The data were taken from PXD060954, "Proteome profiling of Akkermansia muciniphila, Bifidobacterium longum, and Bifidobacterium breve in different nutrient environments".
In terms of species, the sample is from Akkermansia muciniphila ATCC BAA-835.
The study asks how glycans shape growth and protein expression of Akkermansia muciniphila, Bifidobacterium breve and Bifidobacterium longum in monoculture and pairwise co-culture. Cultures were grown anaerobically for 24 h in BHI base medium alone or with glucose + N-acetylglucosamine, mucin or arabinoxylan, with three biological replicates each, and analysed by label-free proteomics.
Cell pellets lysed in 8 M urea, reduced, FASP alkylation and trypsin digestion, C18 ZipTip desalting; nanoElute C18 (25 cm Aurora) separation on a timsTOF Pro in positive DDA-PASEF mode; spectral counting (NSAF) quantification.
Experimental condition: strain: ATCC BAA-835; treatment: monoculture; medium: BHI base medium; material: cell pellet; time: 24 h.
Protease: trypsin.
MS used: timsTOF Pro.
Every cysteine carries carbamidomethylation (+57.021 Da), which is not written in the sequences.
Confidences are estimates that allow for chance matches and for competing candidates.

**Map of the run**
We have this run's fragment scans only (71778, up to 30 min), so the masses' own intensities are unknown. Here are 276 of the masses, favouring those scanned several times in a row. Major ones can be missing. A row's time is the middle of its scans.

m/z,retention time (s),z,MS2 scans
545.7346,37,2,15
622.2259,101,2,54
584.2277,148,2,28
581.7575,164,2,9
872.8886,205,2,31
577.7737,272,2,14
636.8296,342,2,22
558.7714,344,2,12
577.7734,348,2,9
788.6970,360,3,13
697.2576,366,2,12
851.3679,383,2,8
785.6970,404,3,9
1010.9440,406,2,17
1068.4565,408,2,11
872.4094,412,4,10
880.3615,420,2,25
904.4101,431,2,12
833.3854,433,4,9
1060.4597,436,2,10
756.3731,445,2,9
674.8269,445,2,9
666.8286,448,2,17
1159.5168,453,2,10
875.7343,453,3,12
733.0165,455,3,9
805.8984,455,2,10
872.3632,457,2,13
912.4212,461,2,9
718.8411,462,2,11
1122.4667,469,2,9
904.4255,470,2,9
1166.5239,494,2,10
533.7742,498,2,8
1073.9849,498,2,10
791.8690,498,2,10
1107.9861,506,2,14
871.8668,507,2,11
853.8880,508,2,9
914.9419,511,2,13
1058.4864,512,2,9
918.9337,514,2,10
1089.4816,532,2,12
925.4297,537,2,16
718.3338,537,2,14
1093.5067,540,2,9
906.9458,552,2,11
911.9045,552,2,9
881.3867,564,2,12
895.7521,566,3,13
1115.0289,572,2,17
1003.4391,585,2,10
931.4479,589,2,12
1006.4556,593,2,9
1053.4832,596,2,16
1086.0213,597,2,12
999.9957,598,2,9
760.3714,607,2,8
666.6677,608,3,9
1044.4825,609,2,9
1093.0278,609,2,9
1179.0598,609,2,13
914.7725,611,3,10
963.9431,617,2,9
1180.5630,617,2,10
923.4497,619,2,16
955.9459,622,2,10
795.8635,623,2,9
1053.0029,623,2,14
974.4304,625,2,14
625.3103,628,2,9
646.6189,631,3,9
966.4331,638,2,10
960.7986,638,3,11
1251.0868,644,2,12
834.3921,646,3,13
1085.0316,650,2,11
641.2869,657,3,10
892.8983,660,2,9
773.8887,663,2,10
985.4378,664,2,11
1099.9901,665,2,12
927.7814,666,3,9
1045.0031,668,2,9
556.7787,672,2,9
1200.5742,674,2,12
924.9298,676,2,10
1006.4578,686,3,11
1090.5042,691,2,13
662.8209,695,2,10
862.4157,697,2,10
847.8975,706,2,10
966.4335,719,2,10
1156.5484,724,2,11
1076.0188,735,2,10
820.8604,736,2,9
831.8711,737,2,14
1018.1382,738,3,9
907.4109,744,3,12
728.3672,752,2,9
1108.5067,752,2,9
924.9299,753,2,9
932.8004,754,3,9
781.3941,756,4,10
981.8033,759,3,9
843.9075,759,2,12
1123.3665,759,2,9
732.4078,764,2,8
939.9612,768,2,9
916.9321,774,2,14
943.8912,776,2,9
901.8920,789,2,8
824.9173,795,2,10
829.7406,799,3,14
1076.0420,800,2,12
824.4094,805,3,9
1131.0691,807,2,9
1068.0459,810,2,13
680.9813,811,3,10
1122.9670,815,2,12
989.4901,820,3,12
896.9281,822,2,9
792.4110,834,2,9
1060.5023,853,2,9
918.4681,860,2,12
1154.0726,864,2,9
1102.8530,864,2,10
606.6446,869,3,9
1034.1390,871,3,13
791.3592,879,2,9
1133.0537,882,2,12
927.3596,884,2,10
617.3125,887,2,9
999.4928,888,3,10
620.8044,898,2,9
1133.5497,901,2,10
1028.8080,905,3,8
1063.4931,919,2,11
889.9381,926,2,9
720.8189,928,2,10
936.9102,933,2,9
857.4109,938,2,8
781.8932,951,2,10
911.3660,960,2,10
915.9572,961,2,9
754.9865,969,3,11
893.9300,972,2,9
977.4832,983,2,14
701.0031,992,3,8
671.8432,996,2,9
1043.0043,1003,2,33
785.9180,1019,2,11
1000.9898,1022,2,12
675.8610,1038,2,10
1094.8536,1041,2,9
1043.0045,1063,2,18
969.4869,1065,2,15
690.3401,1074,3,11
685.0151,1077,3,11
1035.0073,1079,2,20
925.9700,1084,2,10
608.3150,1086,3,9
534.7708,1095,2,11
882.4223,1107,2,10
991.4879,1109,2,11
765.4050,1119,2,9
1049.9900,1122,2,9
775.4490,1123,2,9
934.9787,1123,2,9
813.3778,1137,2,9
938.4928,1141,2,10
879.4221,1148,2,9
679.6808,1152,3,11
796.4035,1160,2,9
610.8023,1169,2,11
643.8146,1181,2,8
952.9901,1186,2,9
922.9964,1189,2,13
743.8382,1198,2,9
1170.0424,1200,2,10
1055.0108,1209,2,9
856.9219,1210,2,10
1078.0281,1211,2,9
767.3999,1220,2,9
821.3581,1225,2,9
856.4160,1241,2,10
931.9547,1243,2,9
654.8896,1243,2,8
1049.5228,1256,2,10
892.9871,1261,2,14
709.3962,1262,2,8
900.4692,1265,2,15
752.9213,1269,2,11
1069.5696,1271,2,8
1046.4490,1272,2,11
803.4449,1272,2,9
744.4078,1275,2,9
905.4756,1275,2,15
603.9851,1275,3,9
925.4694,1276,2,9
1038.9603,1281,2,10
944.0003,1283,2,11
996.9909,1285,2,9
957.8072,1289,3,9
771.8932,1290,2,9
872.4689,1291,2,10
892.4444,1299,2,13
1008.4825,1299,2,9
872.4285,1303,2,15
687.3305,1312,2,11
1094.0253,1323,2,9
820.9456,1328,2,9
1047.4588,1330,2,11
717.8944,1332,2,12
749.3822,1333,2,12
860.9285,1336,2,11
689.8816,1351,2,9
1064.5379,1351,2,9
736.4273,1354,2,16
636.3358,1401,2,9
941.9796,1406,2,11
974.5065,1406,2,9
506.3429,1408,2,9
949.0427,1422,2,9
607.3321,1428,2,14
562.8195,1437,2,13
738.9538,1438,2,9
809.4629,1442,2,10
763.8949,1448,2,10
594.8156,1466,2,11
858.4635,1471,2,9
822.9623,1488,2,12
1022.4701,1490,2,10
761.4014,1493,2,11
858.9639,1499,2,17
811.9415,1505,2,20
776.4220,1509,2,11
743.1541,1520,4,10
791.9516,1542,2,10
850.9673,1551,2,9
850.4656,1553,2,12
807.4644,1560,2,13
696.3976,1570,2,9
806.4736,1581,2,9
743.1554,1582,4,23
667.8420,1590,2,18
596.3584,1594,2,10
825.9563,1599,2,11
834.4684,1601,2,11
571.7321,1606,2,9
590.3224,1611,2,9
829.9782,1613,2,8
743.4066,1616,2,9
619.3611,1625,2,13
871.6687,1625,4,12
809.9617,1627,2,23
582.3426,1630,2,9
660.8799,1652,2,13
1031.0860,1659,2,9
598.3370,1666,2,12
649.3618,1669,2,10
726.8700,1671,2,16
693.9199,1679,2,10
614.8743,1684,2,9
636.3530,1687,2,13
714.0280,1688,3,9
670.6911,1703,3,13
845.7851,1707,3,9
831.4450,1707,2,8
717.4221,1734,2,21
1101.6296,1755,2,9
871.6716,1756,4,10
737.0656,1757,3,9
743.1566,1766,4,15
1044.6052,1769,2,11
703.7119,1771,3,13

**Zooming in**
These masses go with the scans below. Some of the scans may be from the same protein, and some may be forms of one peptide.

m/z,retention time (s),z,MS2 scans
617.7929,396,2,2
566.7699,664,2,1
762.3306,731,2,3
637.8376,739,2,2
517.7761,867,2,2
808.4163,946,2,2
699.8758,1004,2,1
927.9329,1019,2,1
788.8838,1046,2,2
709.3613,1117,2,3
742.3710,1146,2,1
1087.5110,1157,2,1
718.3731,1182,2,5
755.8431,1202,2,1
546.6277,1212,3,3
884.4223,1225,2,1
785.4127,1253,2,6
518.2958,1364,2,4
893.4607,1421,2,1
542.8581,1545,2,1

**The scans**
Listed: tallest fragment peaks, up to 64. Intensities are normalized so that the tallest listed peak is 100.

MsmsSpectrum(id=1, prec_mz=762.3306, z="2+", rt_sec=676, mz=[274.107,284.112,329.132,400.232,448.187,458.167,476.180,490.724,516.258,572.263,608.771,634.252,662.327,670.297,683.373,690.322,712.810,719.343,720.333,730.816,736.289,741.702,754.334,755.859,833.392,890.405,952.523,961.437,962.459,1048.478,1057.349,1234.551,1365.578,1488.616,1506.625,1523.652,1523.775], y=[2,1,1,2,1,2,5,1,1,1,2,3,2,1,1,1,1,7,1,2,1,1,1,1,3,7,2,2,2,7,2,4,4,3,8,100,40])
Peptide matches:
#1 TGMGESAGNGFDGPAR (99%)
Assigned peaks:
- 1523.652: parent
- 1048.478: y11
- 890.405: y9
- 719.343: y7
- 476.180: b5
- 1234.551: y13
- 1365.578: y14
- 833.392: y8
- 634.252: b7
- 961.437: y10
- 458.167: b5-H2O
- 608.771: y13-H2O++
- 662.327: y6
- 400.232: y4
- 329.132: b4-H2O
- 448.187: a5

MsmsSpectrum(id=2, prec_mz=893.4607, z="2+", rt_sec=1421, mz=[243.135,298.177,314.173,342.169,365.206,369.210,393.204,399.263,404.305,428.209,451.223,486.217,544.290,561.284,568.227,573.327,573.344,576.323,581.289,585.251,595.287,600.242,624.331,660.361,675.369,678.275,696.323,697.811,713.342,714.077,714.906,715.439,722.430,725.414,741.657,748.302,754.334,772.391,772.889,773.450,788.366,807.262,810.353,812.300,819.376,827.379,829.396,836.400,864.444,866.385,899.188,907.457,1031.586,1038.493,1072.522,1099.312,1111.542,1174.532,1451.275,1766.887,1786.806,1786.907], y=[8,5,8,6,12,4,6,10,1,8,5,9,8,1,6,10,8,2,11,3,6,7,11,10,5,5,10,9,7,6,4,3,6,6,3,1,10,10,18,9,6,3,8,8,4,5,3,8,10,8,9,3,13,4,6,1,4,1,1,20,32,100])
Peptide matches:
#1 IEAIDGNNWISGIIDR (90%)
Assigned peaks:
- 772.889: y14++ 13C
- 581.289: b6-H2O
- 660.361: y6
- 772.391: y14++
- 696.323: b7-NH3
- 773.450: y7
- 243.135: b2
- 573.344: y5
- 810.353: b8-NH3
- 314.173: b3
- 713.342: b7
- 827.379: b8

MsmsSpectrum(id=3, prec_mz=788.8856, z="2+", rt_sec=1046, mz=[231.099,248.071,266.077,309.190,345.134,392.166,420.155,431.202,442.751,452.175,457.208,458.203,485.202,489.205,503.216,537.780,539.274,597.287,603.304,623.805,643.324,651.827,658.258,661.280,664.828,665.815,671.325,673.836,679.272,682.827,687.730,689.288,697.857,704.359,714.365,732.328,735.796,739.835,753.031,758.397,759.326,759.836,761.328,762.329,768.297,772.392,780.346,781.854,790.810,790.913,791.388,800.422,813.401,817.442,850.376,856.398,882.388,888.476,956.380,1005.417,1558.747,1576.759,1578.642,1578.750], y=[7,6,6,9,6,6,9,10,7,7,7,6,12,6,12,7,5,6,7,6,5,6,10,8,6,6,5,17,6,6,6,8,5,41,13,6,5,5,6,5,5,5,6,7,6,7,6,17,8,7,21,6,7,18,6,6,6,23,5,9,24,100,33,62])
Peptide matches:
#1 TEGGSAWAITVEEAR (99%)
Assigned peaks:
- 1576.759: parent
- 704.359: y6
- 888.476: y8
- 817.442: y7
- 673.836: y13++
- 485.202: b6-H2O
- 503.216: b6
- 689.288: b7
- 537.780: y9++
- 603.304: y5
- 231.099: b2
- 664.828: y13-H2O++
- 345.134: b4
- 800.422: y7-NH3

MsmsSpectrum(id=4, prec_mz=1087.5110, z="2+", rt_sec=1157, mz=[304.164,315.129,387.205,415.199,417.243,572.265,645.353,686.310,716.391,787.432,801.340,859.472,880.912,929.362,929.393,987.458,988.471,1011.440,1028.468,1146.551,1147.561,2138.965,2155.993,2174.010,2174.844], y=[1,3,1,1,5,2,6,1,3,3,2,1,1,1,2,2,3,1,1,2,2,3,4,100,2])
Peptide matches:
#1 AENVSANDQVCQAAADILER (99%)
Assigned peaks:
- 2174.010: parent
- 645.353: y5
- 417.243: y3
- 787.432: y7
- 716.391: y6
- 315.129: b3
- 1147.561: y10 13C
- 572.265: b6
- 1146.551: y10
- 929.393: b9
- 987.458: y18++
- 801.340: b8
- 686.310: b7
- 880.912: y16++
- 1028.468: b10
- 304.164: y2
- 1011.440: b10-NH3

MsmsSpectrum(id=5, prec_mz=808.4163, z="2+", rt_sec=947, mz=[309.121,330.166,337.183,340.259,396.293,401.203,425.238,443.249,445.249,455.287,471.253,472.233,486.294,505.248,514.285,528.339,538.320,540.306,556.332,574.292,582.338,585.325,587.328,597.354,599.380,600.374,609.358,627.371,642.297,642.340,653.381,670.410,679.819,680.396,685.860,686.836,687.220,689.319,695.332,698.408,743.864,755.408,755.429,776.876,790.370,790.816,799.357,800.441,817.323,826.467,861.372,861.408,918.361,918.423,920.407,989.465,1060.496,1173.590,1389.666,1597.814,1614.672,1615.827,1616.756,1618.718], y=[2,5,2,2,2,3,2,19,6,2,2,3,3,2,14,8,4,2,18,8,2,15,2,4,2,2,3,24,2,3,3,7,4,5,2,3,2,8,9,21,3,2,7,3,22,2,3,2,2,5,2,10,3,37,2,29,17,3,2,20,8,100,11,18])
Peptide matches:
#1 ILTDLAAGATDEAGAAR (99%)
Assigned peaks:
- 1615.827: parent
- 918.423: y10
- 989.465: y11
- 627.371: b6
- 790.370: y8
- 698.408: b7
- 443.249: b4
- 556.332: b5
- 1060.496: y12
- 861.408: y9
- 695.332: y15++
- 689.319: y7
- 574.292: y6
- 528.339: a5
- 670.410: a7
- 755.429: b8
- 445.249: y5
- 826.467: b9
- 680.396: b7-H2O
- 330.166: internal LTD
- 538.320: b5-H2O
- 401.203: internal TDLA
- 1173.590: y13
- 609.358: b6-H2O
- 599.380: a6
- 425.238: b4-H2O
- 1389.666: y15

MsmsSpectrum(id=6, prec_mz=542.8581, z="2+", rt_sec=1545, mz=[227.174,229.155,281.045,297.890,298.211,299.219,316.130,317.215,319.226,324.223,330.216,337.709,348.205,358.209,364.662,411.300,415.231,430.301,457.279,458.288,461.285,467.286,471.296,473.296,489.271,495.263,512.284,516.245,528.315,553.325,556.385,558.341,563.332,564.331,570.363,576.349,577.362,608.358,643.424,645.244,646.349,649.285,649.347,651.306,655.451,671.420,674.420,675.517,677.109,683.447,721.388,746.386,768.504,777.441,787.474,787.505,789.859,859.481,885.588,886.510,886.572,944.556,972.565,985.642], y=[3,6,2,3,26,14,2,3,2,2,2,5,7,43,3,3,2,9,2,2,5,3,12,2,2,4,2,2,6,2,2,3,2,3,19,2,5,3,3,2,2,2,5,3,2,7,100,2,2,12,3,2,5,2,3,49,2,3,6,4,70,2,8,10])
Peptide matches:
#1 VVVLPFLIGK (99%)
Assigned peaks:
- 674.420: y6
- 886.572: y8
- 787.505: y7
- 358.209: internal LPF
- 298.211: b3
- 471.296: internal LPFL
- 985.642: y9
- 430.301: y4
- 528.315: internal PFLIG
- 577.362: y5
- 768.504: b7
- 337.709: y6++
- 317.215: y3
- 227.174: internal LI
- 411.300: b4
- 457.279: internal VLPF

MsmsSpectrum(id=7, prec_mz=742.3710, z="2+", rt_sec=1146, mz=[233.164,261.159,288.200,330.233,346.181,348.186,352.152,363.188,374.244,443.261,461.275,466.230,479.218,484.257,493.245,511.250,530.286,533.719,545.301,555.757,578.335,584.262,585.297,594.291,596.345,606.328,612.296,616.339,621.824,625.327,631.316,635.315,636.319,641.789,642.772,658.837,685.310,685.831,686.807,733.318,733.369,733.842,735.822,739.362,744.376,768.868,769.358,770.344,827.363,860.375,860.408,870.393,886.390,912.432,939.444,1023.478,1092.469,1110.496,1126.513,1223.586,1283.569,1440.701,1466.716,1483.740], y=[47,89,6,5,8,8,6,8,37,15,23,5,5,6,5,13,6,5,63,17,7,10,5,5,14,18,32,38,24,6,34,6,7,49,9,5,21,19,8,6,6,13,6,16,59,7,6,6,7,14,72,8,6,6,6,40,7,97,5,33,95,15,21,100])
Peptide matches:
#1 LFISYDEAGAELR (99%)
Assigned peaks:
- 1483.740: parent
- 1110.496: y10
- 261.159: b2
- 860.408: y8
- 545.301: y5
- 233.164: a2
- 1023.478: y9
- 616.339: y6
- 374.244: b3
- 1223.586: y11
- 612.296: y11++
- 461.275: b4
- 685.831: y12++
- 606.328: b5-H2O
- 555.757: y10++
- 739.362: b6
- 443.261: b4-H2O
- 511.250: internal FISY
- 939.444: b8
- 733.369: parent-H2O++
- 288.200: y2

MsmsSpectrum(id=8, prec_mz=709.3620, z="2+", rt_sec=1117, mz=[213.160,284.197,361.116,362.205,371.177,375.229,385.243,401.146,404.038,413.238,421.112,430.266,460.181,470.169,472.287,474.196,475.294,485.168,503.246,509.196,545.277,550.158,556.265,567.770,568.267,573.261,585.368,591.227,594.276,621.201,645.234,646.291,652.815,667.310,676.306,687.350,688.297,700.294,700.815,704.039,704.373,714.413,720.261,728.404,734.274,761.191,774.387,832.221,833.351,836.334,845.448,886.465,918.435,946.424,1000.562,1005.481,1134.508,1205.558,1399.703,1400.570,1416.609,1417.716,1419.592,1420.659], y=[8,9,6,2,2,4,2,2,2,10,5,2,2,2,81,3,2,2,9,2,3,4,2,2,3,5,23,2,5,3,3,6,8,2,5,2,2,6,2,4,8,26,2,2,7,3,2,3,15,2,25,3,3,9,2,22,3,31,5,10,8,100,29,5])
Peptide matches:
#1 IVAECMEIPSIR (99%)
Assigned peaks:
- 1417.716: parent
- 472.287: y4
- 1205.558: y10
- 714.413: y6
- 845.448: y7
- 585.368: y5
- 1005.481: y8
- 833.351: b7
- 413.238: b4
- 503.246: y8++
- 284.197: b3
- 946.424: b8
- 213.160: b2
- 652.815: y11++
- 361.116: internal AEC
- 594.276: y10-H2O++
- 573.261: b5
- 550.158: internal ECME
- 375.229: y3
- 1134.508: y9
- 918.435: a8
- 460.181: internal VAEC
- 385.243: a4
- 567.770: y9++

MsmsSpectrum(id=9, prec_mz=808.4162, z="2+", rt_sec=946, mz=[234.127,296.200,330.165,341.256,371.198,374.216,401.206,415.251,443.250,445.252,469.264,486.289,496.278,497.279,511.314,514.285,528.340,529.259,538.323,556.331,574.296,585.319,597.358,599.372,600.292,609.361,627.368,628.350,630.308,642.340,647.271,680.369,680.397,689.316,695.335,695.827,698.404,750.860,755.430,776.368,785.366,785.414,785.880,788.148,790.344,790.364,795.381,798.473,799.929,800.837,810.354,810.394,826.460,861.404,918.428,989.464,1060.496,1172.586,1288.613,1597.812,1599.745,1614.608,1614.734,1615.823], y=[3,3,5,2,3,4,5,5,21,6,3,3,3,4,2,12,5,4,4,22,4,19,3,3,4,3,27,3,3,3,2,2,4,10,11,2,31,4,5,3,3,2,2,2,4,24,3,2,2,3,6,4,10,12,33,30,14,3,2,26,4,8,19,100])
The same precursor as scan 5 and at about the same time. Shared peaks include scan 5's y6, y7, y8, y9, y10, y11, y12 and y15++.
Peptide matches:
#1 ILTDLAAGATDEAGAAR (99%)
Assigned peaks:
- 1615.823: parent
- 918.428: y10
- 698.404: b7
- 989.464: y11
- 627.368: b6
- 790.364: y8
- 556.331: b5
- 443.250: b4
- 1060.496: y12
- 861.404: y9
- 695.335: y15++
- 689.316: y7
- 826.460: b9
- 445.252: y5
- 528.340: a5
- 330.165: internal LTD
- 401.206: internal TDLA
- 755.430: b8
- 680.397: b7-H2O
- 574.296: y6
- 374.216: y4
- 538.323: b5-H2O
- 609.361: b6-H2O
- 599.372: a6
- 798.473: a9
- 1288.613: y14

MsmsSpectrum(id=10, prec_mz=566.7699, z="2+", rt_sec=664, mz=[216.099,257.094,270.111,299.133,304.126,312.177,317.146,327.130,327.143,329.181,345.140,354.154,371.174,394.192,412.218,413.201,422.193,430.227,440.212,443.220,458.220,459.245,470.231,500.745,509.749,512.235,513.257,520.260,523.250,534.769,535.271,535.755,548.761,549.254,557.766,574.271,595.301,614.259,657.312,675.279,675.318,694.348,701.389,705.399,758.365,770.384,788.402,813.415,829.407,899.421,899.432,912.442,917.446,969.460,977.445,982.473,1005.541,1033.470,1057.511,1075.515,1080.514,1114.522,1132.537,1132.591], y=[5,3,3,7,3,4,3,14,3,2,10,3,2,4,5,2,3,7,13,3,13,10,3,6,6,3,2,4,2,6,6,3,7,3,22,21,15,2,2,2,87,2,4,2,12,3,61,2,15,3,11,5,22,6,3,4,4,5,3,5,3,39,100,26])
Peptide matches:
#1 GGTELTDFHR (99%)
Assigned peaks:
- 1132.537: parent
- 675.318: y5
- 788.402: y6
- 917.446: y7
- 557.766: parent-H2O++
- 574.271: y4
- 327.130: b4-H2O
- 458.220: b5
- 440.212: b5-H2O
- 899.432: y7-H2O
- 459.245: y3
- 345.140: b4
- 430.227: a5
- 509.749: y8++
- 500.745: y8-H2O++
- 216.099: b3
- 1075.515: y9
- 312.177: y2
- 317.146: a4
- 1057.511: y9-H2O
- 657.312: y5-H2O

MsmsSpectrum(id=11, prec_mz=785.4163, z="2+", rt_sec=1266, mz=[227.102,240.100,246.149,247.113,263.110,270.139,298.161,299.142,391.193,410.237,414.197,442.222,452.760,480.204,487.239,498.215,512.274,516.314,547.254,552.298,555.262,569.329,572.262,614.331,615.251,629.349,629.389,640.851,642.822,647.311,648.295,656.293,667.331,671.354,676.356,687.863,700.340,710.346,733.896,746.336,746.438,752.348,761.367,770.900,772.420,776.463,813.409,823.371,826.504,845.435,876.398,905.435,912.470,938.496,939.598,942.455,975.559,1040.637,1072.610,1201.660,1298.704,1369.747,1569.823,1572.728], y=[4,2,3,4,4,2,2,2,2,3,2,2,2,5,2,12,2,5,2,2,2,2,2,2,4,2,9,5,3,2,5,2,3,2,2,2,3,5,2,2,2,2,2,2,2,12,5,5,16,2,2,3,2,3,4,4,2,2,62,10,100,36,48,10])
Peptide matches:
#1 EAAPEPAQFLQQLK (99%)
Assigned peaks:
- 1298.704: y11
- 1072.610: y9
- 1569.823: parent
- 1369.747: y12
- 776.463: y6
- 498.215: b5
- 1201.660: y10
- 629.389: y5
- 516.314: y4
- 648.295: b7-H2O
- 480.204: b5-H2O
- 640.851: y11-H2O++
- 227.102: internal PE
- 975.559: y8
- 452.760: y7++

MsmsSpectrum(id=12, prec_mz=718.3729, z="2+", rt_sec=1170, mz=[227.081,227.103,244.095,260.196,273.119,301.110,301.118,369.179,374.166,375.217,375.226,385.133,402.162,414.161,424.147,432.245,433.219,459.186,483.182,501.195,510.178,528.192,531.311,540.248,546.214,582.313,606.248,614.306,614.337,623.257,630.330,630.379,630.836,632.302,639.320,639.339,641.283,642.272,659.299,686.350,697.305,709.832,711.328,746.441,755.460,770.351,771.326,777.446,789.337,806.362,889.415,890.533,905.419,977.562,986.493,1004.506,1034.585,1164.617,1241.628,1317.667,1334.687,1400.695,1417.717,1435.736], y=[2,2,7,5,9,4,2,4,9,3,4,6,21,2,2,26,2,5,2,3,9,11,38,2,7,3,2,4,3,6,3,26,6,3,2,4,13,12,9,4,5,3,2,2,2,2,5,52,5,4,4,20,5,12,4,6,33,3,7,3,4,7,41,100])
Peptide matches:
#1 TGNEGSIFVVGDIK (99%)
Assigned peaks:
- 1435.736: parent
- 777.446: y7
- 531.311: y5
- 1034.585: y10
- 432.245: y4
- 630.379: y6
- 402.162: b4
- 890.533: y8
- 641.283: b7-H2O
- 977.562: y9
- 642.272: b7-NH3
- 659.299: b7
- 273.119: b3
- 374.166: a4
- 546.214: b6
- 1004.506: b10
- 385.133: b4-NH3
- 260.196: y2
- 459.186: b5
- 789.337: b8-NH3
- 375.226: y3
- 806.362: b8
- 639.339: y12++
- 1334.687: y13
- 986.493: b10-H2O
- 630.330: y12-H2O++
- 582.313: y11++
- 1317.667: y13-NH3

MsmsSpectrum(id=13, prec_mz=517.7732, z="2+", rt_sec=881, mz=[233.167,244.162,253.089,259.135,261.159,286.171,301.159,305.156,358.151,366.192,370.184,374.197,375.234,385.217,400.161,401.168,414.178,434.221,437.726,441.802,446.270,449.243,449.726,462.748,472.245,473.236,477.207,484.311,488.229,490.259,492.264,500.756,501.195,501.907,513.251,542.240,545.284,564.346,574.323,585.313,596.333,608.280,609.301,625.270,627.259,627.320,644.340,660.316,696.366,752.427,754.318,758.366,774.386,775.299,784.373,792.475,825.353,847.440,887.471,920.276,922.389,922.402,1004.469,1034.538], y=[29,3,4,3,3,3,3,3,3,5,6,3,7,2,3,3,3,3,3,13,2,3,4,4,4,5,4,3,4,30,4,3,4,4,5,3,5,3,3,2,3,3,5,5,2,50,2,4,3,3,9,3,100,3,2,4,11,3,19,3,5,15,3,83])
Peptide matches:
#1 FLFHDVTR (99%)
Assigned peaks:
- 774.386: y6
- 1034.538: parent
- 627.320: y5
- 490.259: y4
- 233.167: a2
- 887.471: y7
- 375.234: y3
- 473.236: y4-NH3
- 545.284: b4
- 472.245: y4-H2O
- 660.316: b5
- 305.156: y5-H2O++
- 400.161: internal FHD
- 261.159: b2

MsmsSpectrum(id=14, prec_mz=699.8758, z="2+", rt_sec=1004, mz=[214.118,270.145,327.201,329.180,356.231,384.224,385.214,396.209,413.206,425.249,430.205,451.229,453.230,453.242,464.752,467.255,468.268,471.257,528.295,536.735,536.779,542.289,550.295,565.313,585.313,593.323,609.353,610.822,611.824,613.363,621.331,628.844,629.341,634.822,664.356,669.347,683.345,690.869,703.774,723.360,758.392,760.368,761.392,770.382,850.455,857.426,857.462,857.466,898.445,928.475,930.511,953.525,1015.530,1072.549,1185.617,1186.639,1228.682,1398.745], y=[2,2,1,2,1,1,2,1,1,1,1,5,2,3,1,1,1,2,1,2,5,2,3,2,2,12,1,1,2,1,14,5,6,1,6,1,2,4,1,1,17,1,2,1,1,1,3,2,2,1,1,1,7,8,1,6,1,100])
Peptide matches:
#1 AAALGSAVHAVFER (99%)
Assigned peaks:
- 1398.745: parent
- 758.392: y6
- 621.331: y5
- 593.323: y11++
- 1072.549: y10
- 1015.530: y9
- 664.356: y13++
- 629.341: y12++ 13C
- 536.779: y10++
- 628.844: y12++
- 451.229: y3
- 690.869: parent-H2O++
- 857.462: y7
- 550.295: y4
- 453.242: b6-H2O
- 471.257: b6
- 542.289: b7
- 329.180: internal ALGS
- 214.118: b3
- 464.752: y8++
- 930.511: b11-H2O
- 356.231: a5
- 384.224: b5
- 327.201: b4

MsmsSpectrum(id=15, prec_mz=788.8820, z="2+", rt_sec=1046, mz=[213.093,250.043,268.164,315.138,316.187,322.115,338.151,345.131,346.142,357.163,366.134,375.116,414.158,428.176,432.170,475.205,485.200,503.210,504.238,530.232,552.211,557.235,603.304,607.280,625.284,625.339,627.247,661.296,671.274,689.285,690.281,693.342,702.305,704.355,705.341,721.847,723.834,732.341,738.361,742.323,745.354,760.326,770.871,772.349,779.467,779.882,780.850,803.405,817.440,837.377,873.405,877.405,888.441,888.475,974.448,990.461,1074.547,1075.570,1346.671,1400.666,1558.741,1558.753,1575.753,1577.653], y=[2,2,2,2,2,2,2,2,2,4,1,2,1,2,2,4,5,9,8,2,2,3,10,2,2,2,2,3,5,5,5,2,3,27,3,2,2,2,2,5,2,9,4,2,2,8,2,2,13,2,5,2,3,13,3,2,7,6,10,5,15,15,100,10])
Same precursor as scan 3 and at about the same time. The peaks in common include scan 3's b6, b7, y5, y6, y7 and y8.
Peptide matches:
#1 TEGGSAWAITVEEAR (99%)
Assigned peaks:
- 704.355: y6
- 888.475: y8
- 817.440: y7
- 603.304: y5
- 1346.671: y13
- 503.210: b6
- 760.326: b8
- 779.882: parent-H2O++
- 504.238: y4
- 1074.547: y9
- 671.274: b7-H2O
- 742.323: b8-H2O
- 485.200: b6-H2O
- 873.405: b9
- 689.285: b7
- 974.448: b10
- 738.361: y14++
- 432.170: b5
- 414.158: b5-H2O

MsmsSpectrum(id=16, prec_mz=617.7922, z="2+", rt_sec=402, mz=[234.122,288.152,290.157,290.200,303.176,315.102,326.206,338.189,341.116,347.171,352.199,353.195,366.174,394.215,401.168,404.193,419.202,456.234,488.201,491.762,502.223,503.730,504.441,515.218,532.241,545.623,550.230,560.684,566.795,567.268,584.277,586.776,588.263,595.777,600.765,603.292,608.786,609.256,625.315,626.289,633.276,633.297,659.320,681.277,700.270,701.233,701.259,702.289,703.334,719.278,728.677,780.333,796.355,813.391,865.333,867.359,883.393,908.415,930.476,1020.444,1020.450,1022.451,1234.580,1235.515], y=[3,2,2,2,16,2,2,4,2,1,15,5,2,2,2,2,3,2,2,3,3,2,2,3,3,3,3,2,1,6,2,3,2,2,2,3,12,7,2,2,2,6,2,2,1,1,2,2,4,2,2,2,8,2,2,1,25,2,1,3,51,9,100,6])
Peptide matches: not identified

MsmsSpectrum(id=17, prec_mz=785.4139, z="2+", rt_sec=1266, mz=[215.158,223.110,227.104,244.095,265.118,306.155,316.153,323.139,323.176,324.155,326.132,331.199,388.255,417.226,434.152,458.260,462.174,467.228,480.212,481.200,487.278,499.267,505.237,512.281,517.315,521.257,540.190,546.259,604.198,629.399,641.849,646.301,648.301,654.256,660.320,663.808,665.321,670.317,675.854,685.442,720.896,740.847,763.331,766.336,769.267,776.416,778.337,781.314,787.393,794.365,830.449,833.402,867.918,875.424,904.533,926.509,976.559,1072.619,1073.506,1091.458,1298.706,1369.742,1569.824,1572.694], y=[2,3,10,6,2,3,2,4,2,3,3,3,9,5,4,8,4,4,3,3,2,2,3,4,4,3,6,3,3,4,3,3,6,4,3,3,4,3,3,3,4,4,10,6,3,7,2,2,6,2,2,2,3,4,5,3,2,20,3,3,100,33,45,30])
The same precursor as scan 11 and at about the same time. Recurring here: that scan's y5, y9, y11 and y12.
Peptide matches:
#1 EAAPEPAQFLQQLK (99%)
Assigned peaks:
- 1298.706: y11
- 1569.824: parent
- 1369.742: y12
- 1072.619: y9
- 227.104: internal PE
- 388.255: y3
- 776.416: parent-H2O++
- 648.301: b7-H2O
- 904.533: y7
- 629.399: y5
- 720.896: y13++
- 480.212: b5-H2O
- 324.155: internal PEP
- 670.317: internal PEPAQF
- 794.365: b8

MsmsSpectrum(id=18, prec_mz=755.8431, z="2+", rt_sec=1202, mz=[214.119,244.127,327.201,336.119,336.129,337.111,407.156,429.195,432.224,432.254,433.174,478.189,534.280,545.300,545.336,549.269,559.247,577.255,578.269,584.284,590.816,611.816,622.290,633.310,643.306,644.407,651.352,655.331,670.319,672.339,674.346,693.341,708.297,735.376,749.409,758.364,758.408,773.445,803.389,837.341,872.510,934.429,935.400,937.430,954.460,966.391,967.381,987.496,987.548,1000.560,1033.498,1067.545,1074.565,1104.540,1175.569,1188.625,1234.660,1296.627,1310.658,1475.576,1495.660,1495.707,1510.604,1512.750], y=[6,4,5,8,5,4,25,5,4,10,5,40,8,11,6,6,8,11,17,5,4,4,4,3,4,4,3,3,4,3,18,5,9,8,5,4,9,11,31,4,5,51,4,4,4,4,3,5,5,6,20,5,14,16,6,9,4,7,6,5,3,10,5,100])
Peptide matches:
#1 DGYAAVMEELEQR (99%)
Assigned peaks:
- 934.429: y7
- 478.189: b5
- 803.389: y6
- 407.156: b4
- 1033.498: y8
- 674.346: y5
- 1104.540: y9
- 577.255: b6
- 545.300: y4
- 708.297: b7
- 336.119: b3
- 559.247: b6-H2O
- 549.269: a6
- 1175.569: y10
- 837.341: b8
- 966.391: b9
- 432.224: y3

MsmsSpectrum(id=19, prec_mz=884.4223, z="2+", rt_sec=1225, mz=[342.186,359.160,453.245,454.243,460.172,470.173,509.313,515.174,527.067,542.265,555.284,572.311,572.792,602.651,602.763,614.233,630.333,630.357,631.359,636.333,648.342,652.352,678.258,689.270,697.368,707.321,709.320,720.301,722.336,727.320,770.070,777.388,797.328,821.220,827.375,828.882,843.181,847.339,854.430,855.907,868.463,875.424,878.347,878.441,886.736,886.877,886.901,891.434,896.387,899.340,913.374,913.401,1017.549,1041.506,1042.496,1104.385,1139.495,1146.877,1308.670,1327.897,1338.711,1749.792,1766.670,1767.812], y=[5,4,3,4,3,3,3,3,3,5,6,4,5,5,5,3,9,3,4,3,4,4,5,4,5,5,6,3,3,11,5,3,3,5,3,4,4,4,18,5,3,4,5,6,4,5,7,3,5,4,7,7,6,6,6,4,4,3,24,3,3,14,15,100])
Peptide matches:
#1 GTDGEPGLWPGAPEAWK (90%)
Assigned peaks:
- 1308.670: y12
- 727.320: b8
- 630.333: y5
- 913.401: b9
- 709.320: b8-H2O
- 1041.506: y9
- 855.907: y16++
- 875.424: parent-H2O++
- 460.172: b5
- 614.233: b7

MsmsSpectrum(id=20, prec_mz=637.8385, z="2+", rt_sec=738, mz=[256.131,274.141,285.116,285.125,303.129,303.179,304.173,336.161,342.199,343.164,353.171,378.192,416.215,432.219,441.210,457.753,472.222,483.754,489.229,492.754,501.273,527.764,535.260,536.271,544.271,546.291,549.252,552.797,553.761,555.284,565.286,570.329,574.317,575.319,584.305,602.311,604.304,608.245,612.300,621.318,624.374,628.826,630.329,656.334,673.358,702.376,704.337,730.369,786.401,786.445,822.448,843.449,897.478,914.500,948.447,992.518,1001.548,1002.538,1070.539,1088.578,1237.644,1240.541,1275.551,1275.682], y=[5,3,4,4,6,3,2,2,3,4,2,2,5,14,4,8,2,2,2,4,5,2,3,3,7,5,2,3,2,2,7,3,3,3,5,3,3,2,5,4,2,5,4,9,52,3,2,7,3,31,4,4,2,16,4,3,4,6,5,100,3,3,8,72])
Peptide matches:
#1 SVSSQLQLEQR (99%)
Assigned peaks:
- 1088.578: y9
- 673.358: y5
- 786.445: y6
- 914.500: y7
- 432.219: y3
- 656.334: y5-NH3
- 457.753: y7++
- 730.369: b7
- 303.129: internal SSQ
- 1070.539: y9-H2O
- 584.305: b6-H2O
- 416.215: internal SSQL
- 501.273: y8++
- 628.826: parent-H2O++
- 256.131: b3-H2O
- 285.116: internal SSQ-H2O
- 843.449: b8
- 492.754: y8-NH3++
- 343.164: b4-H2O
- 1001.548: y8
- 536.271: y9-NH3++
- 303.179: y2
- 602.311: b6
- 702.376: a7
- 274.141: b3
- 574.317: a6
- 897.478: y7-NH3
- 489.229: b5

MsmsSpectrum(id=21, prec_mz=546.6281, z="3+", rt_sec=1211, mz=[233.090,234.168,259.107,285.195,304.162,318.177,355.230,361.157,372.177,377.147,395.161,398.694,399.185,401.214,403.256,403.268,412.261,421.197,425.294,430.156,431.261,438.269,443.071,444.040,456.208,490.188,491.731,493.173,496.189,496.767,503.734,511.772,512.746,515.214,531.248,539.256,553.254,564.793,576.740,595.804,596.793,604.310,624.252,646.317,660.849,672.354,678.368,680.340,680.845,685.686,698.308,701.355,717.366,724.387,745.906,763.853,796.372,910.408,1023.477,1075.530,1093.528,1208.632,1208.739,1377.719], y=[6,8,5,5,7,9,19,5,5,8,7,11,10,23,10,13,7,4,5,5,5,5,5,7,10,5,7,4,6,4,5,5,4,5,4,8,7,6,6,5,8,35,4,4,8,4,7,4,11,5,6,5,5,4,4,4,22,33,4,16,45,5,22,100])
Peptide matches:
#1 FLGLLALNSGNHPER (99%)
Assigned peaks:
- 1377.719: y13
- 604.310: y11++
- 910.408: y8
- 401.214: y3
- 796.372: y7
- 355.230: internal GLLA
- 403.268: a4
- 680.845: y13-NH3++
- 398.694: y7++
- 318.177: b3
- 660.849: y12++
- 539.256: y10-NH3++
- 304.162: y2
- 431.261: b4
- 595.804: y11-NH3++
- 503.734: y9-NH3++
- 1023.477: y9
- 745.906: y14++

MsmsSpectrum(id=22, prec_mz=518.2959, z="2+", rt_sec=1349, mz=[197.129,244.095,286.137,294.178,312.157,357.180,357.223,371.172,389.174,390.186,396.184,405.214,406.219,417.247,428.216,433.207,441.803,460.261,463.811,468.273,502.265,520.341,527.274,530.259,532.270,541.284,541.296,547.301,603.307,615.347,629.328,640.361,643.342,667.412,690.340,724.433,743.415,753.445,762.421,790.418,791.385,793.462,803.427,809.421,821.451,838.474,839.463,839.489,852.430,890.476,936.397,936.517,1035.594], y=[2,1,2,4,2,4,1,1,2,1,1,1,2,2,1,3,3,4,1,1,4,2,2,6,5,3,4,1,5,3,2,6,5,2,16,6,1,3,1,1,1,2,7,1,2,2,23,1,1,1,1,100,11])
Peptide matches: no reliable match

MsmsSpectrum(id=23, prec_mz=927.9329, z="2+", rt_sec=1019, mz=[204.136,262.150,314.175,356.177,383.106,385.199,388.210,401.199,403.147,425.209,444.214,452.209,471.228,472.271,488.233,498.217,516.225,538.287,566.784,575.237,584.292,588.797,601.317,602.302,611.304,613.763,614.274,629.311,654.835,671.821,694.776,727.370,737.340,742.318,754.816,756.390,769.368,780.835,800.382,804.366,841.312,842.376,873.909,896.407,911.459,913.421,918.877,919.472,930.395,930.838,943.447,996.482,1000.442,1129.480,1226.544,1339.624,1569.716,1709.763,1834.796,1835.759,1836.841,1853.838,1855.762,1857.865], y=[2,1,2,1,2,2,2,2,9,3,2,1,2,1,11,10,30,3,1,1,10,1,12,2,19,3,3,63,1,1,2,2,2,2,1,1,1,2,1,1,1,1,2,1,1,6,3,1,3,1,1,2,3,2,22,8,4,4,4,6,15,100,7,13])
Peptide matches:
#1 GTEDILPESGASCLYSR (98%)
Assigned peaks:
- 629.311: b6
- 516.225: b5
- 1226.544: y11
- 611.304: b6-H2O
- 601.317: a6
- 488.233: a5
- 498.217: b5-H2O
- 403.147: b4
- 1339.624: y12
- 913.421: y8
- 425.209: y3
- 1000.442: y9
- 1129.480: y10
- 262.150: y2
- 896.407: y8-NH3

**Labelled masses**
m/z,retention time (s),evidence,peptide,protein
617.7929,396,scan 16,no label,-
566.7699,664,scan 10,GGTELTDFHR,DNA 3'-5' helicase (B2ULJ5)
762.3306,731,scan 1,TGMGESAGNGFDGPAR,Cobalamin biosynthesis protein CbiX (B2UPX7)
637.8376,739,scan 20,SVSSQLQLEQR,DNA 3'-5' helicase (B2ULJ5)
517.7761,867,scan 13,FLFHDVTR,DNA 3'-5' helicase (B2ULJ5)
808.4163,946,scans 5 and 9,ILTDLAAGATDEAGAAR,DNA 3'-5' helicase (B2ULJ5)
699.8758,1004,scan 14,AAALGSAVHAVFER,DNA 3'-5' helicase (B2ULJ5)
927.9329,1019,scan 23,GTEDILPESGASCLYSR,DNA 3'-5' helicase (B2ULJ5)
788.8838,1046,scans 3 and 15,TEGGSAWAITVEEAR,DNA 3'-5' helicase (B2ULJ5)
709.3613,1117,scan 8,IVAECMEIPSIR,DNA 3'-5' helicase (B2ULJ5)
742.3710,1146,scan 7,LFISYDEAGAELR,Cobalamin biosynthesis protein CbiX (B2UPX7)
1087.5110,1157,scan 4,AENVSANDQVCQAAADILER,DNA 3'-5' helicase (B2ULJ5)
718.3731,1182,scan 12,TGNEGSIFVVGDIK,DNA 3'-5' helicase (B2ULJ5)
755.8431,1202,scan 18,DGYAAVMEELEQR,DNA 3'-5' helicase (B2ULJ5)
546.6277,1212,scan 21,FLGLLALNSGNHPER,DNA 3'-5' helicase (B2ULJ5)
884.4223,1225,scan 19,GTDGEPGLWPGAPEAWK,DNA 3'-5' helicase (B2ULJ5)
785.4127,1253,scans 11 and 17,EAAPEPAQFLQQLK,Cobalamin biosynthesis protein CbiX (B2UPX7)
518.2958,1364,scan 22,no label,-
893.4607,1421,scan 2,IEAIDGNNWISGIIDR,DNA 3'-5' helicase (B2ULJ5)
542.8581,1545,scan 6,VVVLPFLIGK,Cobalamin biosynthesis protein CbiX (B2UPX7)

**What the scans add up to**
- Scans 1, 6, 7, 11 and 17: 4 peptides of Cobalamin biosynthesis protein CbiX (Amuc_0675, B2UPX7). These scans cover residues 8-20, 129-142, 174-183 and 224-239 of its 239 residues.
- Scans 2, 3, 4, 5, 8, 9, 10, 12, 13, 14, 15, 18, 19, 20, 21 and 23: 14 peptides of DNA 3'-5' helicase (Amuc_1561, B2ULJ5). These scans cover residues 25-39, 57-73, 84-100, 293-307, 361-368, 422-435, 451-461, 525-544, 644-656, 660-669, 835-851, 909-922, 945-956 and 973-988 of its 1054 residues.